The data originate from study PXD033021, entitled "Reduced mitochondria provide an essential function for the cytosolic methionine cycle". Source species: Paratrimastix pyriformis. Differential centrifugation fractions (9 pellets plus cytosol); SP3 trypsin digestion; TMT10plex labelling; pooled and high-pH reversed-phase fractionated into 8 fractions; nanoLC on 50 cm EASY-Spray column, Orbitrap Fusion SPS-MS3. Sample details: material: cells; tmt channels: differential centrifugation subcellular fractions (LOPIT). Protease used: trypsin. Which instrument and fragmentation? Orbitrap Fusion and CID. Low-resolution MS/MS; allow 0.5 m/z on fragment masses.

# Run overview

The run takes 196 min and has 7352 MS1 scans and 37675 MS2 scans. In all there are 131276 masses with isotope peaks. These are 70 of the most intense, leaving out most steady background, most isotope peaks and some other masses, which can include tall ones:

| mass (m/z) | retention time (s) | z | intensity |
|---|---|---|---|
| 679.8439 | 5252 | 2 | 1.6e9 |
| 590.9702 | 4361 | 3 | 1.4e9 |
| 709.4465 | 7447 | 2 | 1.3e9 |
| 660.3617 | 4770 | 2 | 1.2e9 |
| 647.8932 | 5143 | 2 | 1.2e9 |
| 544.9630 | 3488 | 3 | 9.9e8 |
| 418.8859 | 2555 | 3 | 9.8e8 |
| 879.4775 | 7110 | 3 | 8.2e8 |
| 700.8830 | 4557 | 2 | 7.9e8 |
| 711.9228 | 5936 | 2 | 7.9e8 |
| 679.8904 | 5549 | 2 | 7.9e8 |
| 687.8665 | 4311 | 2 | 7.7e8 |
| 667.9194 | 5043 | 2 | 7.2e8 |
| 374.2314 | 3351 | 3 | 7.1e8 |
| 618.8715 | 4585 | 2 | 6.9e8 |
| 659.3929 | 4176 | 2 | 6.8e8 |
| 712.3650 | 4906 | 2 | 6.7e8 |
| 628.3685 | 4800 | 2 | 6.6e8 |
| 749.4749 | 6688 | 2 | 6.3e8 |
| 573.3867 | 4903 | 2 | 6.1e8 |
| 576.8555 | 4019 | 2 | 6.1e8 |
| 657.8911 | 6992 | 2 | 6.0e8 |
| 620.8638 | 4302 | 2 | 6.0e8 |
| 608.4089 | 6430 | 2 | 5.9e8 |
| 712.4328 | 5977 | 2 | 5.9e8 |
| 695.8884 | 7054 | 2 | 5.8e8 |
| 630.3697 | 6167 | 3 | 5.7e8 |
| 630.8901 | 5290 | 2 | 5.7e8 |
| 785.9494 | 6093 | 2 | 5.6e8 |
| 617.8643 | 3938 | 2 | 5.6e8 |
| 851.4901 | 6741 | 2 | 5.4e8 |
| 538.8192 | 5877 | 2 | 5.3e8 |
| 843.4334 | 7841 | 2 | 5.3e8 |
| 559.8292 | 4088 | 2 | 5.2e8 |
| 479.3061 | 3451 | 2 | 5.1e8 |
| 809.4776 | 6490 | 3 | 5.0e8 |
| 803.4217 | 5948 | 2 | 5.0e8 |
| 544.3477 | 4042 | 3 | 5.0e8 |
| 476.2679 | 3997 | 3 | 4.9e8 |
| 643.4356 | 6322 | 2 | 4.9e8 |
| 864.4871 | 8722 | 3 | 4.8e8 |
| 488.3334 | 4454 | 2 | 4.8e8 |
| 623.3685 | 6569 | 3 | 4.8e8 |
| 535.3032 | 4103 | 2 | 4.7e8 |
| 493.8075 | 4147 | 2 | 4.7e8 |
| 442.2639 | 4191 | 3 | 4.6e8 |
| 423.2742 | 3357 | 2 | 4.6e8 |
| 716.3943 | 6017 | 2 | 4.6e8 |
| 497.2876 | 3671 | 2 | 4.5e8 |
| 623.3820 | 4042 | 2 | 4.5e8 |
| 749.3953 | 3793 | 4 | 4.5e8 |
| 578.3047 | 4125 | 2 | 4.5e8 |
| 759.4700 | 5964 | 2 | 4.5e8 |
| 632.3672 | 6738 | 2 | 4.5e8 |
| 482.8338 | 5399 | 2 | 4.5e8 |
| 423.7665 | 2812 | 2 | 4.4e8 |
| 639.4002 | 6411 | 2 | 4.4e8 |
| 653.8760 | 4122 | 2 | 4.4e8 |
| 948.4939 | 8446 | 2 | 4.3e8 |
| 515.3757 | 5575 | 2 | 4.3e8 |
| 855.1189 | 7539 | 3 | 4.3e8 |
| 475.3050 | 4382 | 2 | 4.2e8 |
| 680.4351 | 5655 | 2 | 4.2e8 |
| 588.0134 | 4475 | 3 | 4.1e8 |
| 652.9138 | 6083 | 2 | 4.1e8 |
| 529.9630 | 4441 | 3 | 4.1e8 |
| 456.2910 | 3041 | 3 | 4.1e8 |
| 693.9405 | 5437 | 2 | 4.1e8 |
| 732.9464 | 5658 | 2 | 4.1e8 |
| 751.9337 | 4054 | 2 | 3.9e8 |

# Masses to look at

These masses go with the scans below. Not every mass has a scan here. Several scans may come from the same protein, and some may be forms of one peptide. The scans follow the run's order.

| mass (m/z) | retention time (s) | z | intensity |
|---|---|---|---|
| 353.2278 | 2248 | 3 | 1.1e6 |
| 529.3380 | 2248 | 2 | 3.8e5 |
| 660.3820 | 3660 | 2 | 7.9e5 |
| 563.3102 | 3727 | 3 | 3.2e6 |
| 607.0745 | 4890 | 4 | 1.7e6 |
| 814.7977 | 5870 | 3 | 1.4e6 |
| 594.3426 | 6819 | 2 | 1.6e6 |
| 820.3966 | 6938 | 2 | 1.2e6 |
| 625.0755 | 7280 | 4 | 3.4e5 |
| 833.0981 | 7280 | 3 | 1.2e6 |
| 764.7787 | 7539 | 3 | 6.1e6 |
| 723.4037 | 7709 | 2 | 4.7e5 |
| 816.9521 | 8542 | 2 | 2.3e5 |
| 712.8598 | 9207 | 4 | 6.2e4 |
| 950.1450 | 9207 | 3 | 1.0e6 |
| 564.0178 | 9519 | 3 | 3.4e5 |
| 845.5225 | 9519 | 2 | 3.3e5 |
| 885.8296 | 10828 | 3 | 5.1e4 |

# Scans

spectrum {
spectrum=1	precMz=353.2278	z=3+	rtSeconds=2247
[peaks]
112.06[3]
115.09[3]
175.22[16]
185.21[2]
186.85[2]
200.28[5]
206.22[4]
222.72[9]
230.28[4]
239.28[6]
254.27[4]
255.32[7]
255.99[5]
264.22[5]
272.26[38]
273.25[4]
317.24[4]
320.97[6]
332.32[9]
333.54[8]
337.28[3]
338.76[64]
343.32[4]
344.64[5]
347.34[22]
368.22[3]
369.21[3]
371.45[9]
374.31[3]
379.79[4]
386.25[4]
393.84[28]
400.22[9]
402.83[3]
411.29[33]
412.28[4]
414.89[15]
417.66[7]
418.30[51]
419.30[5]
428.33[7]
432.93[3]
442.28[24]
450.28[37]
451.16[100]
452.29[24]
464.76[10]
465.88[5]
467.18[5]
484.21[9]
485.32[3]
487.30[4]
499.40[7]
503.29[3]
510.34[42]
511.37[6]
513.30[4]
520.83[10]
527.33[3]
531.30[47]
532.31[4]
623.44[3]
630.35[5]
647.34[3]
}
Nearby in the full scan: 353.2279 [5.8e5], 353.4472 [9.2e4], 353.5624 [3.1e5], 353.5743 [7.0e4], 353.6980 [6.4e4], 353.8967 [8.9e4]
Peak assignments: 175.22 (y1 +R), 272.26 (y2 +P), 428.33 (y3 +R), 527.33 (y4 +V), 371.45 (y6^2 +TL), 317.24 (b1 +(tmt)-S), 418.30 (b2 +T), 531.30 (b3 +L), 630.35 (b4 +V), 393.84 (b5^2 +R), 442.28 (b6^2 +P), 400.22 (b2-18), 347.34 (parent-18^3), 419.30 (b2 iso1), 532.31 (b3 iso1)
Suggested sequence: (tmt)-STLVRPR (confident, 99%)
From: ALG3 protein (PAPYR_10632, A0ABQ8U8D8)

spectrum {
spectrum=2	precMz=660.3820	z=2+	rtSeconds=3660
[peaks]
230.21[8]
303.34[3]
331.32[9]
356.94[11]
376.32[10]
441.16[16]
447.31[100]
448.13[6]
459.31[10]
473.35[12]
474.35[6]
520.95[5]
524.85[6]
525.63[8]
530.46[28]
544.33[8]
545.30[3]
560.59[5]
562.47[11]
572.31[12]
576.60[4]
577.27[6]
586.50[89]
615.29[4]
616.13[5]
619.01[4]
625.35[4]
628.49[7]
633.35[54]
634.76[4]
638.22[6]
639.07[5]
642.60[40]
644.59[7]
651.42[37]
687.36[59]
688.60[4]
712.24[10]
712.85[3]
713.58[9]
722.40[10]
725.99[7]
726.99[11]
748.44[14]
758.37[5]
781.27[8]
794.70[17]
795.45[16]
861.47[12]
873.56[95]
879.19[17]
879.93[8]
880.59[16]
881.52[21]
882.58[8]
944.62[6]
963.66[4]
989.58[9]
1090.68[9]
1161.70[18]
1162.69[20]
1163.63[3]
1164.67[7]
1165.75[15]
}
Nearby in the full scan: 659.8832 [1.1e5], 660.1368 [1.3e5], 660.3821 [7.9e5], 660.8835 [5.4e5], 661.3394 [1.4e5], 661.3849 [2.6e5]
Peak assignments: 376.32 (y1 +K(tmt)), 447.31 (y2 +A), 562.47 (y3 +D), 633.35 (y4 +A), 748.44 (y5 +D), 861.47 (y6 +L), 989.58 (y7 +Q), 331.32 (b1 +(tmt)-T), 459.31 (b2 +Q), 572.31 (b3 +L), 687.36 (b4 +D), 758.37 (b5 +A), 873.56 (b6 +D), 944.62 (b7 +A), 615.29 (y4-18), 441.16 (b2-18), 303.34 (a1), 544.33 (a3 or y3-18), 651.42 (parent-18^2), 448.13 (y2 iso1)
Suggested sequence: (tmt)-TQLDADAK(tmt) (confident, 99%)
From: ALG3 protein (PAPYR_10632, A0ABQ8U8D8)

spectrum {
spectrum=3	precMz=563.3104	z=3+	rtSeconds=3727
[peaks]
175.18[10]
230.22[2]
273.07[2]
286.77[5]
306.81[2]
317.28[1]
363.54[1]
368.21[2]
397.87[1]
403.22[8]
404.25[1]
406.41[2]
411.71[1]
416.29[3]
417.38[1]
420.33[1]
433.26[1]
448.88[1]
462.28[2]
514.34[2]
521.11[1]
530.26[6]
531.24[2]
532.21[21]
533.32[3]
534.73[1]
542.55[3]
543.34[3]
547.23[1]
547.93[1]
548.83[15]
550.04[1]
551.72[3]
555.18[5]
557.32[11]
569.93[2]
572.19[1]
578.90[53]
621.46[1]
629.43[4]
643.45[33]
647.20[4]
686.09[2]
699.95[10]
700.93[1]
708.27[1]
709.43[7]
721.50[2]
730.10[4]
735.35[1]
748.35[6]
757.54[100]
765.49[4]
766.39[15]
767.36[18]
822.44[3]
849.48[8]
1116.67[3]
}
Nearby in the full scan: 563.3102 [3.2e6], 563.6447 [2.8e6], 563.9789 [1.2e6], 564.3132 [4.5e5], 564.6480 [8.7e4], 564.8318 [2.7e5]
Peak assignments: 175.18 (y1 +R), 403.22 (y3 +ID), 532.21 (y4 +E), 647.20 (y5 +D), 748.35 (y6 +T), 849.48 (y7 +T), 1116.67 (y10 +PGI), 416.29 (b2 +(tmt)-SV), 286.77 (b3^2 +R), 578.90 (b9^2), 643.45 (b10^2 +E), 699.95 (b11^2 +I), 757.54 (b12^2 +D), 273.07 (y2-17), 514.34 (y4-18), 629.43 (y5-18), 709.43 (b5-17), 822.44 (b6-17), 569.93 (b9-18^2), 557.32 (parent-18^3), 404.25 (y3 iso1), 533.32 (y4 iso1)
Suggested sequence: (tmt)-SVRPGITTDEIDR (confident, 99%)
From: Methionine aminopeptidase 1 (PAPYR_6293, A0ABQ8UGX0)

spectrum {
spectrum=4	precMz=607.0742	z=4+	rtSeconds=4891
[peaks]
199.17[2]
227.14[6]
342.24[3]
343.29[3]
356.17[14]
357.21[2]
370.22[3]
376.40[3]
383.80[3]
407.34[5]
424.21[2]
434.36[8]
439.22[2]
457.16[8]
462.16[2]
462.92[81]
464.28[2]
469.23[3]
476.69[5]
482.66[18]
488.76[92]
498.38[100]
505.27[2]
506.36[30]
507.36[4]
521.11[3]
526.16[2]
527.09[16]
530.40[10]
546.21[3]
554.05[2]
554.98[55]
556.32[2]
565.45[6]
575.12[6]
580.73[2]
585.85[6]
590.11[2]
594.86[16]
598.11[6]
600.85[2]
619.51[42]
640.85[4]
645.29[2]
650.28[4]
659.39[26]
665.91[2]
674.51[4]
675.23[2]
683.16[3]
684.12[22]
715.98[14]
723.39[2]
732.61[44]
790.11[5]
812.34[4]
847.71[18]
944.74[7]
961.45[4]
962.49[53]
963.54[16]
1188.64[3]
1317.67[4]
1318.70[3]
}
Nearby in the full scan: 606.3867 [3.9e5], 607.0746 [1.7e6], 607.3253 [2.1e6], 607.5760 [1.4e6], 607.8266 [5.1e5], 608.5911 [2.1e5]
Peak assignments: 376.40 (y1 +K(tmt)), 383.80 (y4^2 +RPH), 434.36 (y5^2 +T), 462.92 (y6^2 +G), 498.38 (y7^2 +A), 554.98 (y8^2 +L), 619.51 (y9^2 +E), 684.12 (y10^2 +E), 488.76 (y11^3 +P), 790.11 (y12^2 +D), 527.09 (y12^3), 565.45 (y13^3 +D), 640.85 (y15^3 +PE), 506.36 (b2 +(tmt)-LY), 962.49 (b6), 530.40 (b7^2 +P), 1188.64 (b8 +E), 594.86 (b8^2), 1317.67 (b9 +E), 659.39 (b9^2), 715.98 (b10^2 +L), 585.85 (b8-18^2), 732.61 (y11^2 or b4), 847.71 (y13^2 or b5), 507.36 (b2 iso1), 963.54 (b6 iso1), 1318.70 (b9 iso1)
Suggested sequence: (tmt)-LYPEDDPEELAGTRPHK(tmt) (confident, 99%)
From: Versican core protein (PAPYR_8895, A0ABQ8UFD5)

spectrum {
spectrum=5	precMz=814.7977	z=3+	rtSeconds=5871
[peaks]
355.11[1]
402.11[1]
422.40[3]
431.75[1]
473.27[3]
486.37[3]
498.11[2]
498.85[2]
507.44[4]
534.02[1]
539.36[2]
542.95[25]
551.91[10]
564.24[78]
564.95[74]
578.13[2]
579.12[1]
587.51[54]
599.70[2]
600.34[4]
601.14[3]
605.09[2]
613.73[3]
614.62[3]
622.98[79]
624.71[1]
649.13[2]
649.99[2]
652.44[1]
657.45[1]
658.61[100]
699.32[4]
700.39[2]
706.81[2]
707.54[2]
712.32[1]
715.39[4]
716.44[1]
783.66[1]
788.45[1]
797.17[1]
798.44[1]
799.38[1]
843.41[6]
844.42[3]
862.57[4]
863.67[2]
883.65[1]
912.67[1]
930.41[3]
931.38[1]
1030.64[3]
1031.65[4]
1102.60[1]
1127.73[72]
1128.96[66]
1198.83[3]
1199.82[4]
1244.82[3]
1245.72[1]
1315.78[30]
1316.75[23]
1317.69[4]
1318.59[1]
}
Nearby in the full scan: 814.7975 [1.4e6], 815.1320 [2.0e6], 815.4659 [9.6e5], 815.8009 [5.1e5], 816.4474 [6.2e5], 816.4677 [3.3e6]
Peak assignments: 862.57 (y5), 1030.64 (y7 +PA), 1127.73 (y8 +P), 564.24 (y8^2), 1198.83 (y9 +A), 486.37 (b2 +(tmt)-QQ), 715.39 (b4 +TQ), 843.41 (b5 +Q), 930.41 (b6 +S), 1031.65 (b7 +T), 551.91 (b8^2 +A), 1244.82 (b10 +AA), 622.98 (b10^2), 1315.78 (b11 +A), 658.61 (b11^2), 542.95 (b8-18^2), 587.51 (b9^2 or b3), 716.44 (b4 iso1), 844.42 (b5 iso1), 863.67 (y5 iso1), 931.38 (b6 iso1), 1245.72 (b10 iso1), 1316.75 (b11 iso1)
Suggested sequence: (tmt)-QQTQQSTAAAAPPAPILYK(tmt) (confident, 99%)
From: Methionine aminopeptidase 1 (PAPYR_6293, A0ABQ8UGX0)

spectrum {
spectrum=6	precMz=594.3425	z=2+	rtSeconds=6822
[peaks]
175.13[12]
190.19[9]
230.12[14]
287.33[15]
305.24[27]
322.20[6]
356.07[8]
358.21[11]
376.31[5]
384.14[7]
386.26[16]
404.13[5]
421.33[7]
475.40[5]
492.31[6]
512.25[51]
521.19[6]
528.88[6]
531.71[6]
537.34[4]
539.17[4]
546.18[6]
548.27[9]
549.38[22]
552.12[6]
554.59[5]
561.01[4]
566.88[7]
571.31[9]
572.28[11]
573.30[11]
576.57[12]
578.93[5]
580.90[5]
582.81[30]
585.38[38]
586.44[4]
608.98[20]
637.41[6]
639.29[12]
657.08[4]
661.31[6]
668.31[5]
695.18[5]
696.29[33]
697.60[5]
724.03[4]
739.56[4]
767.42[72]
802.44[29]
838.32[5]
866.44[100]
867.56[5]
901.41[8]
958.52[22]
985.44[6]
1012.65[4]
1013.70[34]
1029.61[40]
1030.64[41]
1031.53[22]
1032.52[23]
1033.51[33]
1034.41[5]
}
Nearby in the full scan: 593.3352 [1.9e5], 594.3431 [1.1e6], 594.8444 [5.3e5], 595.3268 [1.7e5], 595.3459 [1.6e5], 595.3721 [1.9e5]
Peak assignments: 175.13 (y1 +R), 322.20 (y2 +F), 421.33 (y3 +V), 492.31 (y4 +A), 639.29 (y5 +F), 802.44 (y6 +Y), 901.41 (y7 +V), 287.33 (b1 +(tmt)-G), 386.26 (b2 +V), 549.38 (b3 +Y), 696.29 (b4 +F), 767.42 (b5 +A), 866.44 (b6 +V), 1013.70 (b7 +F), 305.24 (y2-17), 404.13 (y3-17), 475.40 (y4-17), 358.21 (a2), 521.19 (a3), 585.38 (parent-18^2), 867.56 (b6 iso1)
Suggested sequence: (tmt)-GVYFAVFR (confident, 99%)
From: Late endosomal/lysosomal adaptor and MAPK and MTOR activator 5 (PAPYR_3129, A0ABQ8UMV4)

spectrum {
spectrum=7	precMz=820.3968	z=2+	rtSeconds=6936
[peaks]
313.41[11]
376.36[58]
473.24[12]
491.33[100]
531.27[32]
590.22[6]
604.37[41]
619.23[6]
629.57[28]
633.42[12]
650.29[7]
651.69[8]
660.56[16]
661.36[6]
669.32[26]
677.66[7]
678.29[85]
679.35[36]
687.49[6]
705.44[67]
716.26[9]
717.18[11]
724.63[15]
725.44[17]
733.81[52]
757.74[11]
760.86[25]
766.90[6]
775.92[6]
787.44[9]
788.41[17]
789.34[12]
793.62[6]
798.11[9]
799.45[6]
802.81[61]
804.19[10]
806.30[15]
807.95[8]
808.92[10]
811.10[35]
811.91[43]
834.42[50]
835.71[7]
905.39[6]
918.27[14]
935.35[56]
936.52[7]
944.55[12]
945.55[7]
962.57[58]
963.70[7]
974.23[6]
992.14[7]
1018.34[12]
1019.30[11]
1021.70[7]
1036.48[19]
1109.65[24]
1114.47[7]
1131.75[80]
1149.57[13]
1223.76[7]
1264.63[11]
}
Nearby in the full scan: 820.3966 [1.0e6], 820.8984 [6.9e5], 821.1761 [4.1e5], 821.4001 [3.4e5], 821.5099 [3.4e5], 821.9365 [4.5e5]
Peak assignments: 376.36 (y1 +K(tmt)), 491.33 (y2 +D), 604.37 (y3 +L), 705.44 (y4 +T), 834.42 (y5 +E), 962.57 (y6 +Q), 1109.65 (y7 +F), 1223.76 (y8 +N), 669.32 (y9^2 +N), 733.81 (y10^2 +E), 531.27 (b4), 678.29 (b5 +F), 806.30 (b6 +Q), 935.35 (b7 +E), 1036.48 (b8 +T), 1149.57 (b9 +L), 1264.63 (b10 +D), 687.49 (y4-18), 944.55 (y6-18), 660.56 (y9-18^2), 788.41 (b6-18), 918.27 (b7-17), 1018.34 (b8-18), 650.29 (a5), 811.10 (parent-18^2), 679.35 (b5 iso1), 936.52 (b7 iso1), 963.70 (y6 iso1)
Suggested sequence: (ac)-MENNFQETLDK(tmt) (confident, 99%)
From: Late endosomal/lysosomal adaptor and MAPK and MTOR activator 5 (PAPYR_3129, A0ABQ8UMV4)

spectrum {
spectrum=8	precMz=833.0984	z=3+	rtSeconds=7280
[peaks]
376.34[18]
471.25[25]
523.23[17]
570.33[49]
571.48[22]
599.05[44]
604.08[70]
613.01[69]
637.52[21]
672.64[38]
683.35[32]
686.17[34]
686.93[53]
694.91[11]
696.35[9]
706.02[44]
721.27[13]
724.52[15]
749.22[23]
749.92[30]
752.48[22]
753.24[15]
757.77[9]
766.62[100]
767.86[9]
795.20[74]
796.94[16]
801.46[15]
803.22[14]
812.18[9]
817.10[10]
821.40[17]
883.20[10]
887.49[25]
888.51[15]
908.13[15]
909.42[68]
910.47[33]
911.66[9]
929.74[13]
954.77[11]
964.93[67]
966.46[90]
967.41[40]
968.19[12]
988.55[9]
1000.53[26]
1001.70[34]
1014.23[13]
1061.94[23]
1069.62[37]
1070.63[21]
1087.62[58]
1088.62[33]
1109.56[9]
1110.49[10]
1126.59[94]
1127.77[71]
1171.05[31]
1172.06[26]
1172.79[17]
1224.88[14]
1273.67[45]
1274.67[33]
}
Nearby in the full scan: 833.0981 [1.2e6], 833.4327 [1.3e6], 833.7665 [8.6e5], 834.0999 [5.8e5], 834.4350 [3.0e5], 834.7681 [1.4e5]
Peak assignments: 376.34 (y1 +K(tmt)), 523.23 (y2 +F), 683.35 (y3 +C(cam)), 909.42 (y5 +PE), 966.46 (y6 +G), 1126.59 (y7 +C(cam)), 1273.67 (y8 +F), 637.52 (y8^2), 706.02 (y9^2 +H), 749.22 (y10^2 +S), 964.93 (y14^2), 1014.23 (y15^2 +V), 471.25 (b2 +(tmt)-LQ), 570.33 (b3 +V), 724.52 (b5 +PG), 1000.53 (b7 +YL), 1087.62 (b8 +S), 613.01 (b9^2 +H), 686.17 (b10^2 +F), 766.62 (b11^2 +C(cam)), 795.20 (b12^2 +G), 908.13 (b14^2 +PE), 1061.94 (b16^2 +C(cam)F), 796.94 (y11-18^2), 887.49 (b6 or y12^2), 571.48 (b3 iso1), 910.47 (y5 iso1), 967.41 (y6 iso1), 1088.62 (b8 iso1), 1127.77 (y7 iso1), 1274.67 (y8 iso1)
Suggested sequence: (tmt)-LQVPGYLSHFC(cam)GPEC(cam)FK(tmt) (confident, 99%)
From: Methionine aminopeptidase 1 (PAPYR_6293, A0ABQ8UGX0)

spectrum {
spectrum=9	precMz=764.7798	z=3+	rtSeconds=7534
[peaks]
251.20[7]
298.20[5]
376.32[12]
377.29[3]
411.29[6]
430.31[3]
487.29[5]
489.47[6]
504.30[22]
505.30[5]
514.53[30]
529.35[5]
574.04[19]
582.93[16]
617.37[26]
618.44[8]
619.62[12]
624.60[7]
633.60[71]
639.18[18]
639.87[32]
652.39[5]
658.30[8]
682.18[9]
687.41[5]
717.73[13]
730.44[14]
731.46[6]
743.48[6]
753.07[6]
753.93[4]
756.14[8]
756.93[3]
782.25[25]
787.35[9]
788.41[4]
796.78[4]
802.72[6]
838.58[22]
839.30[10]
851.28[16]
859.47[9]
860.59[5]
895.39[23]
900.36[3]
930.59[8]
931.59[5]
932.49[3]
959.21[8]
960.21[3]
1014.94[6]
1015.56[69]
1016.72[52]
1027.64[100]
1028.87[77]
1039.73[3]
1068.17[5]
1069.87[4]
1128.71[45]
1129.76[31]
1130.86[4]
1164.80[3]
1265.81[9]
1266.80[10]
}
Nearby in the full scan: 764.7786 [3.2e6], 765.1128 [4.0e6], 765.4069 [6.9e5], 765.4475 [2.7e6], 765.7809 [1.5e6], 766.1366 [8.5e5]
Peak assignments: 376.32 (y1 +K(tmt)), 504.30 (y2 +Q), 617.37 (y3 +I), 730.44 (y4 +I), 859.47 (y5 +E), 930.59 (y6 +A), 1027.64 (y7 +P), 514.53 (y7^2), 1164.80 (y8 +H), 582.93 (y8^2), 639.87 (y9^2 +I), 430.31 (b2 +(tmt)-SL), 529.35 (b3 +V), 658.30 (b4 +E), 787.35 (b5 +E), 1015.56 (b7 +LD), 1128.71 (b8 +I), 1265.81 (b9 +H), 633.60 (b9^2), 682.18 (b10^2 +P), 717.73 (b11^2 +A), 782.25 (b12^2 +E), 838.58 (b13^2 +I), 895.39 (b14^2 +I), 959.21 (b15^2 +Q), 487.29 (y2-17), 574.04 (y8-18^2), 377.29 (y1 iso1), 505.30 (y2 iso1), 618.44 (y3 iso1), 731.46 (y4 iso1), 788.41 (b5 iso1), 860.59 (y5 iso1), 931.59 (y6 iso1), 1016.72 (b7 iso1), 1129.76 (b8 iso1)
Suggested sequence: (tmt)-SLVEELDIHPAEIIQK(tmt) (confident, 99%)
From: Protein YIPF (PAPYR_7351, A0ABQ8UHK8)

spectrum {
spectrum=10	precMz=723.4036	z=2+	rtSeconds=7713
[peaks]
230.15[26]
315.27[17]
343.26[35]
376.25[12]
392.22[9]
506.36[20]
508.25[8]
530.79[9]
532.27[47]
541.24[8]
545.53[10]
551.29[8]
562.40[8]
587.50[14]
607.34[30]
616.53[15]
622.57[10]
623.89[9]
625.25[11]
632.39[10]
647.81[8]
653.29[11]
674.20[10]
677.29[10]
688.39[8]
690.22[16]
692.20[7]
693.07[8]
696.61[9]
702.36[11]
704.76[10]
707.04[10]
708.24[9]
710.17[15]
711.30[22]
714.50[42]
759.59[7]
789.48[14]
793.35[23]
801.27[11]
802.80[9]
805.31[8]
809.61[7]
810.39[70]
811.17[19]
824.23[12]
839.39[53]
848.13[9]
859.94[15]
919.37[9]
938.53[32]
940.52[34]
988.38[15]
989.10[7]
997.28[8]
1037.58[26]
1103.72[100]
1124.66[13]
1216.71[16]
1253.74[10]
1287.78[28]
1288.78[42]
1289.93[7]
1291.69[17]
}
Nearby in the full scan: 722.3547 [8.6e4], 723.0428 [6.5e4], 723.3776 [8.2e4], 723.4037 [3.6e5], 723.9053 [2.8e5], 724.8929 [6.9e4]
Peak assignments: 508.25 (y4), 607.34 (y5 +V), 793.35 (y7 +GE), 940.52 (y8 +F), 1103.72 (y9 +Y), 343.26 (b1 +(tmt)-I), 506.36 (b2 +Y), 653.29 (b3 +F), 839.39 (b5 +GE), 938.53 (b6 +V), 1037.58 (b7 +V), 1124.66 (b8 +S), 392.22 (y3-17), 1253.74 (b9-18), 315.27 (a1), 714.50 (parent-18^2)
Suggested sequence: (tmt)-IYFGEVVSFR (confident, 99%)
From: Versican core protein (PAPYR_8895, A0ABQ8UFD5)

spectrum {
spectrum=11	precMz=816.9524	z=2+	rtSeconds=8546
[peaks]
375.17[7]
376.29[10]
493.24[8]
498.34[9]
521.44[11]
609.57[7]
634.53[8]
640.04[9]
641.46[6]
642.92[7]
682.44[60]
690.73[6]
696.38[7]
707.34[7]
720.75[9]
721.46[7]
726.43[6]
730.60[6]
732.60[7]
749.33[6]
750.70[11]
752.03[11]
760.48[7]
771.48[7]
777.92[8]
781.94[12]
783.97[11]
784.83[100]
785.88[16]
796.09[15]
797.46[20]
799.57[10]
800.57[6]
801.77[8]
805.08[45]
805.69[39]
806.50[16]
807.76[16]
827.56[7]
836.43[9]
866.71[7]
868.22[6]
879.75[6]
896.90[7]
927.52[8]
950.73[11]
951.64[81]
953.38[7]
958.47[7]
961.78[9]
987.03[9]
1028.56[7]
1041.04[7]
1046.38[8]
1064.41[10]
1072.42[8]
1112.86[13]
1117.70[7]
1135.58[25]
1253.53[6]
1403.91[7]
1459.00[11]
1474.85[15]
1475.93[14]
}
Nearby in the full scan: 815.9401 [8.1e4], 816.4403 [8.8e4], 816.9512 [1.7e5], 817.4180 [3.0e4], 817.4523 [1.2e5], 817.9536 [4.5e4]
Peak assignments: 498.34 (y4), 682.44 (y6 +IA), 797.46 (y7 +D), 1112.86 (y9 +WE), 521.44 (b3 +(tmt)-SGF), 707.34 (b4 +W), 836.43 (b5 +E), 951.64 (b6 +D), 1064.41 (b7 +I), 1135.58 (b8 +A), 1459.00 (b11 +PII), 1117.70 (b8-18), 493.24 (a3)
Suggested sequence: (tmt)-SGFWEDIAPIIR (confident, 99%)
From: Versican core protein (PAPYR_8895, A0ABQ8UFD5)

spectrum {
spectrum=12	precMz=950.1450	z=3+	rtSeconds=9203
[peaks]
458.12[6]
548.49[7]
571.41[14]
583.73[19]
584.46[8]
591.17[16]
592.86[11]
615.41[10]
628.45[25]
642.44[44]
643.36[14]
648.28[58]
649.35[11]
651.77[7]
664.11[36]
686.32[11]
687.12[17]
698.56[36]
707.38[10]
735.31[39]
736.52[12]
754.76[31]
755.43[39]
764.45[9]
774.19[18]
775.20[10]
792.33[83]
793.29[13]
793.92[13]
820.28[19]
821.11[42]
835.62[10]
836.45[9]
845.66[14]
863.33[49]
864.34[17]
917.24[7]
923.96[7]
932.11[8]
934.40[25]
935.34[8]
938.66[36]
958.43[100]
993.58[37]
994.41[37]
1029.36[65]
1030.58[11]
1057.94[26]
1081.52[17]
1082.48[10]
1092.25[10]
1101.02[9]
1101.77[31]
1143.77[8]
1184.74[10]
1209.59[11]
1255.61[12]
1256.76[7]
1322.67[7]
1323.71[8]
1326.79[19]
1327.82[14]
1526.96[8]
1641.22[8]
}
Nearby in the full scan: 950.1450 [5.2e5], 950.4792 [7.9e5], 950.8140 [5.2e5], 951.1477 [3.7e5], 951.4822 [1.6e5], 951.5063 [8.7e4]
Peak assignments: 591.17 (y5), 648.28 (y6 +G), 735.31 (y7 +S), 792.33 (y8 +G), 863.33 (y9 +A), 934.40 (y10 +A), 1081.52 (y11 +F), 1209.59 (y12 +Q), 1322.67 (y13 +L), 571.41 (b3 +(tmt)-EVL), 642.44 (b4 +A), 1184.74 (b10), 592.86 (b10^2), 1255.61 (b11 +A), 628.45 (b11^2), 1326.79 (b12 +A), 664.11 (b12^2), 707.38 (b13^2 +S), 1526.96 (b14 +L), 820.28 (b15^2 +L), 958.43 (b17^2 +QF), 993.58 (b18^2 +A), 1029.36 (b19^2 +A), 1057.94 (b20^2 +G), 1101.02 (b21^2 +S), 917.24 (y10-17), 698.56 (b13-18^2), 1092.25 (b21-18^2), 643.36 (b4 iso1), 649.35 (y6 iso1), 793.29 (y8 iso1), 864.34 (y9 iso1), 935.34 (y10 iso1), 1082.48 (y11 iso1), 1256.76 (b11 iso1), 1327.82 (b12 iso1)
Suggested sequence: (tmt)-EVLAPSDATAAASLLQFAAGSGGDDER (confident, 99%)
From: Versican core protein (PAPYR_8895, A0ABQ8UFD5)

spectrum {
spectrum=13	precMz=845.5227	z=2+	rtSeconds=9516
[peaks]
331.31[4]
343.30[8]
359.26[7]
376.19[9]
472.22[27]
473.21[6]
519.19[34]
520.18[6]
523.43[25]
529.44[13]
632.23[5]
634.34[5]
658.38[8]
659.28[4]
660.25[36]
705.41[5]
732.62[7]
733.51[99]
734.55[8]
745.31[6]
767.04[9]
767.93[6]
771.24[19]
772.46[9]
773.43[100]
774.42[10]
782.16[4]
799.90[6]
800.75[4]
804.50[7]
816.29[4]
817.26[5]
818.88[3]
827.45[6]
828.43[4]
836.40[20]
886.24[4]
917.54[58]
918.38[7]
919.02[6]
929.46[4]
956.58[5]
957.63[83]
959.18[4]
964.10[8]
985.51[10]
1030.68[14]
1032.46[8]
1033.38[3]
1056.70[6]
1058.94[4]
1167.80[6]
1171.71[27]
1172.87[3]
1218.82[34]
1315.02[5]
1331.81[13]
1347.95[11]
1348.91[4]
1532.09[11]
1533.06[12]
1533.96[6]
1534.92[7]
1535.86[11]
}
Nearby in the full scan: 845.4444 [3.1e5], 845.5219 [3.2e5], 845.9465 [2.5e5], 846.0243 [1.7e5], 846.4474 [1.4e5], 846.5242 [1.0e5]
Peak assignments: 376.19 (y1 +K(tmt)), 523.43 (y2 +F), 733.51 (y4 +PI), 917.54 (y6 +AL), 1030.68 (y7 +I), 1218.82 (y9 +GM), 1347.95 (y10 +E), 343.30 (b1 +(tmt)-L), 472.22 (b2 +E), 529.44 (b3 +G), 660.25 (b4 +M), 773.43 (b5 +I), 957.63 (b7 +AL), 1167.80 (b9 +PI), 359.26 (y1-17), 632.23 (a4), 836.40 (parent-18^2), 473.21 (b2 iso1), 734.55 (y4 iso1), 774.42 (b5 iso1), 918.38 (y6 iso1), 1348.91 (y10 iso1)
Suggested sequence: (tmt)-LEGMIALPIFK(tmt) (confident, 99%)
From: Versican core protein (PAPYR_8895, A0ABQ8UFD5)

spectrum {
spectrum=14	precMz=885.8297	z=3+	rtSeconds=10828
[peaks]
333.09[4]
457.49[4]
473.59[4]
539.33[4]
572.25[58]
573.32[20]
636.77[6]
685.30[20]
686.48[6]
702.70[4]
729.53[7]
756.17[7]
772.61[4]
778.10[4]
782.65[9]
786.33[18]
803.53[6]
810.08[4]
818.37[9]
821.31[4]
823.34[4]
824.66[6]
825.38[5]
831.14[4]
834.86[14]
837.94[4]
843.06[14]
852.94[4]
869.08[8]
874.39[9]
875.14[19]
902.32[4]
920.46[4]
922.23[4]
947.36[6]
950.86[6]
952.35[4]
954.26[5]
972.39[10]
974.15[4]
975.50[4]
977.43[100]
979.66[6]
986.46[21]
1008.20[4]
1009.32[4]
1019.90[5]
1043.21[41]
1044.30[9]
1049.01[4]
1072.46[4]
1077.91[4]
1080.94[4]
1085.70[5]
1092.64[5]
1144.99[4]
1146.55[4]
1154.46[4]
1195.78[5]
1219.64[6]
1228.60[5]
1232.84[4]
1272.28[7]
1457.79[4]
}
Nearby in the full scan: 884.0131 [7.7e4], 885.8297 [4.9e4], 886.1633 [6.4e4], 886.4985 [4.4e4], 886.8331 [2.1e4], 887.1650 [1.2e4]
Peak assignments: 333.09 (y3 +TGR), 572.25 (y6 +PAA), 685.30 (y7 +L), 972.39 (y10 +DTA), 818.37 (b6), 1457.79 (b11), 786.33 (b12^2 +I), 986.46 (b16^2), 977.43 (b16-18^2), 573.32 (y6 iso1), 686.48 (y7 iso1)
Suggested sequence: (tmt)-LAVSAFPDQLWILDTALPAATGR (fairly confident, 90%)
From: Cleavage/polyadenylation specificity factor A subunit C-terminal domain-containing protein (PAPYR_2416, A0ABQ8UUY1)

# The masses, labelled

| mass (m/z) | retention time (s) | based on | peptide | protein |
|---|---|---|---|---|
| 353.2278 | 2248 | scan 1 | (tmt)-STLVRPR | ALG3 protein (A0ABQ8U8D8) |
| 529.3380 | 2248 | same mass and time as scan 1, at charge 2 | (tmt)-STLVRPR | ALG3 protein (A0ABQ8U8D8) |
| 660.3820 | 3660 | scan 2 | (tmt)-TQLDADAK(tmt) | ALG3 protein (A0ABQ8U8D8) |
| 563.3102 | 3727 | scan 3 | (tmt)-SVRPGITTDEIDR | Methionine aminopeptidase 1 (A0ABQ8UGX0) |
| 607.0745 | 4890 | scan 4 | (tmt)-LYPEDDPEELAGTRPHK(tmt) | Versican core protein (A0ABQ8UFD5) |
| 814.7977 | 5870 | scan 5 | (tmt)-QQTQQSTAAAAPPAPILYK(tmt) | Methionine aminopeptidase 1 (A0ABQ8UGX0) |
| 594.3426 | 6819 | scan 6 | (tmt)-GVYFAVFR | Late endosomal/lysosomal adaptor and MAPK and MTOR activator 5 (A0ABQ8UMV4) |
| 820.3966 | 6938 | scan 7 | (ac)-MENNFQETLDK(tmt) | Late endosomal/lysosomal adaptor and MAPK and MTOR activator 5 (A0ABQ8UMV4) |
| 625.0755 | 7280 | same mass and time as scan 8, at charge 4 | (tmt)-LQVPGYLSHFC(cam)GPEC(cam)FK(tmt) | Methionine aminopeptidase 1 (A0ABQ8UGX0) |
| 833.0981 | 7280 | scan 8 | (tmt)-LQVPGYLSHFC(cam)GPEC(cam)FK(tmt) | Methionine aminopeptidase 1 (A0ABQ8UGX0) |
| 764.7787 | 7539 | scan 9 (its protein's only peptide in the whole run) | (tmt)-SLVEELDIHPAEIIQK(tmt) | Protein YIPF (A0ABQ8UHK8) (rests on one peptide) |
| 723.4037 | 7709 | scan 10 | (tmt)-IYFGEVVSFR | Versican core protein (A0ABQ8UFD5) |
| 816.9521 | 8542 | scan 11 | (tmt)-SGFWEDIAPIIR | Versican core protein (A0ABQ8UFD5) |
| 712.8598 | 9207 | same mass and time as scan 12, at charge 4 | (tmt)-EVLAPSDATAAASLLQFAAGSGGDDER | Versican core protein (A0ABQ8UFD5) |
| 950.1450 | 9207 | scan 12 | (tmt)-EVLAPSDATAAASLLQFAAGSGGDDER | Versican core protein (A0ABQ8UFD5) |
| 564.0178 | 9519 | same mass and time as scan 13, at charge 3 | (tmt)-LEGMIALPIFK(tmt) | Versican core protein (A0ABQ8UFD5) |
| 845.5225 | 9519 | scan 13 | (tmt)-LEGMIALPIFK(tmt) | Versican core protein (A0ABQ8UFD5) |
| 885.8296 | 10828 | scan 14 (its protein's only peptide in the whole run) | (tmt)-LAVSAFPDQLWILDTALPAATGR | Cleavage/polyadenylation specificity factor A subunit C-terminal domain-containing protein (A0ABQ8UUY1) (rests on one peptide) |

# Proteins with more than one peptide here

- Scans 1 and 2: 2 peptides of ALG3 protein (PAPYR_10632, A0ABQ8U8D8). These scans cover residues 95-102 and 185-191 of its 2056 residues.
- Scans 3, 5 and 8: 3 peptides of Methionine aminopeptidase 1 (PAPYR_6293, A0ABQ8UGX0). These scans cover residues 5-23, 44-60 and 152-164 of its 400 residues.
- Scans 4, 10, 11, 12 and 13: 5 peptides of Versican core protein (PAPYR_8895, A0ABQ8UFD5). These scans cover residues 243-254, 1704-1720, 1737-1763, 2414-2424 and 2456-2465 of its 2615 residues.
- Scans 6 and 7: 2 peptides of Late endosomal/lysosomal adaptor and MAPK and MTOR activator 5 (PAPYR_3129, A0ABQ8UMV4). These scans cover residues 1-11 and 81-88 of its 91 residues.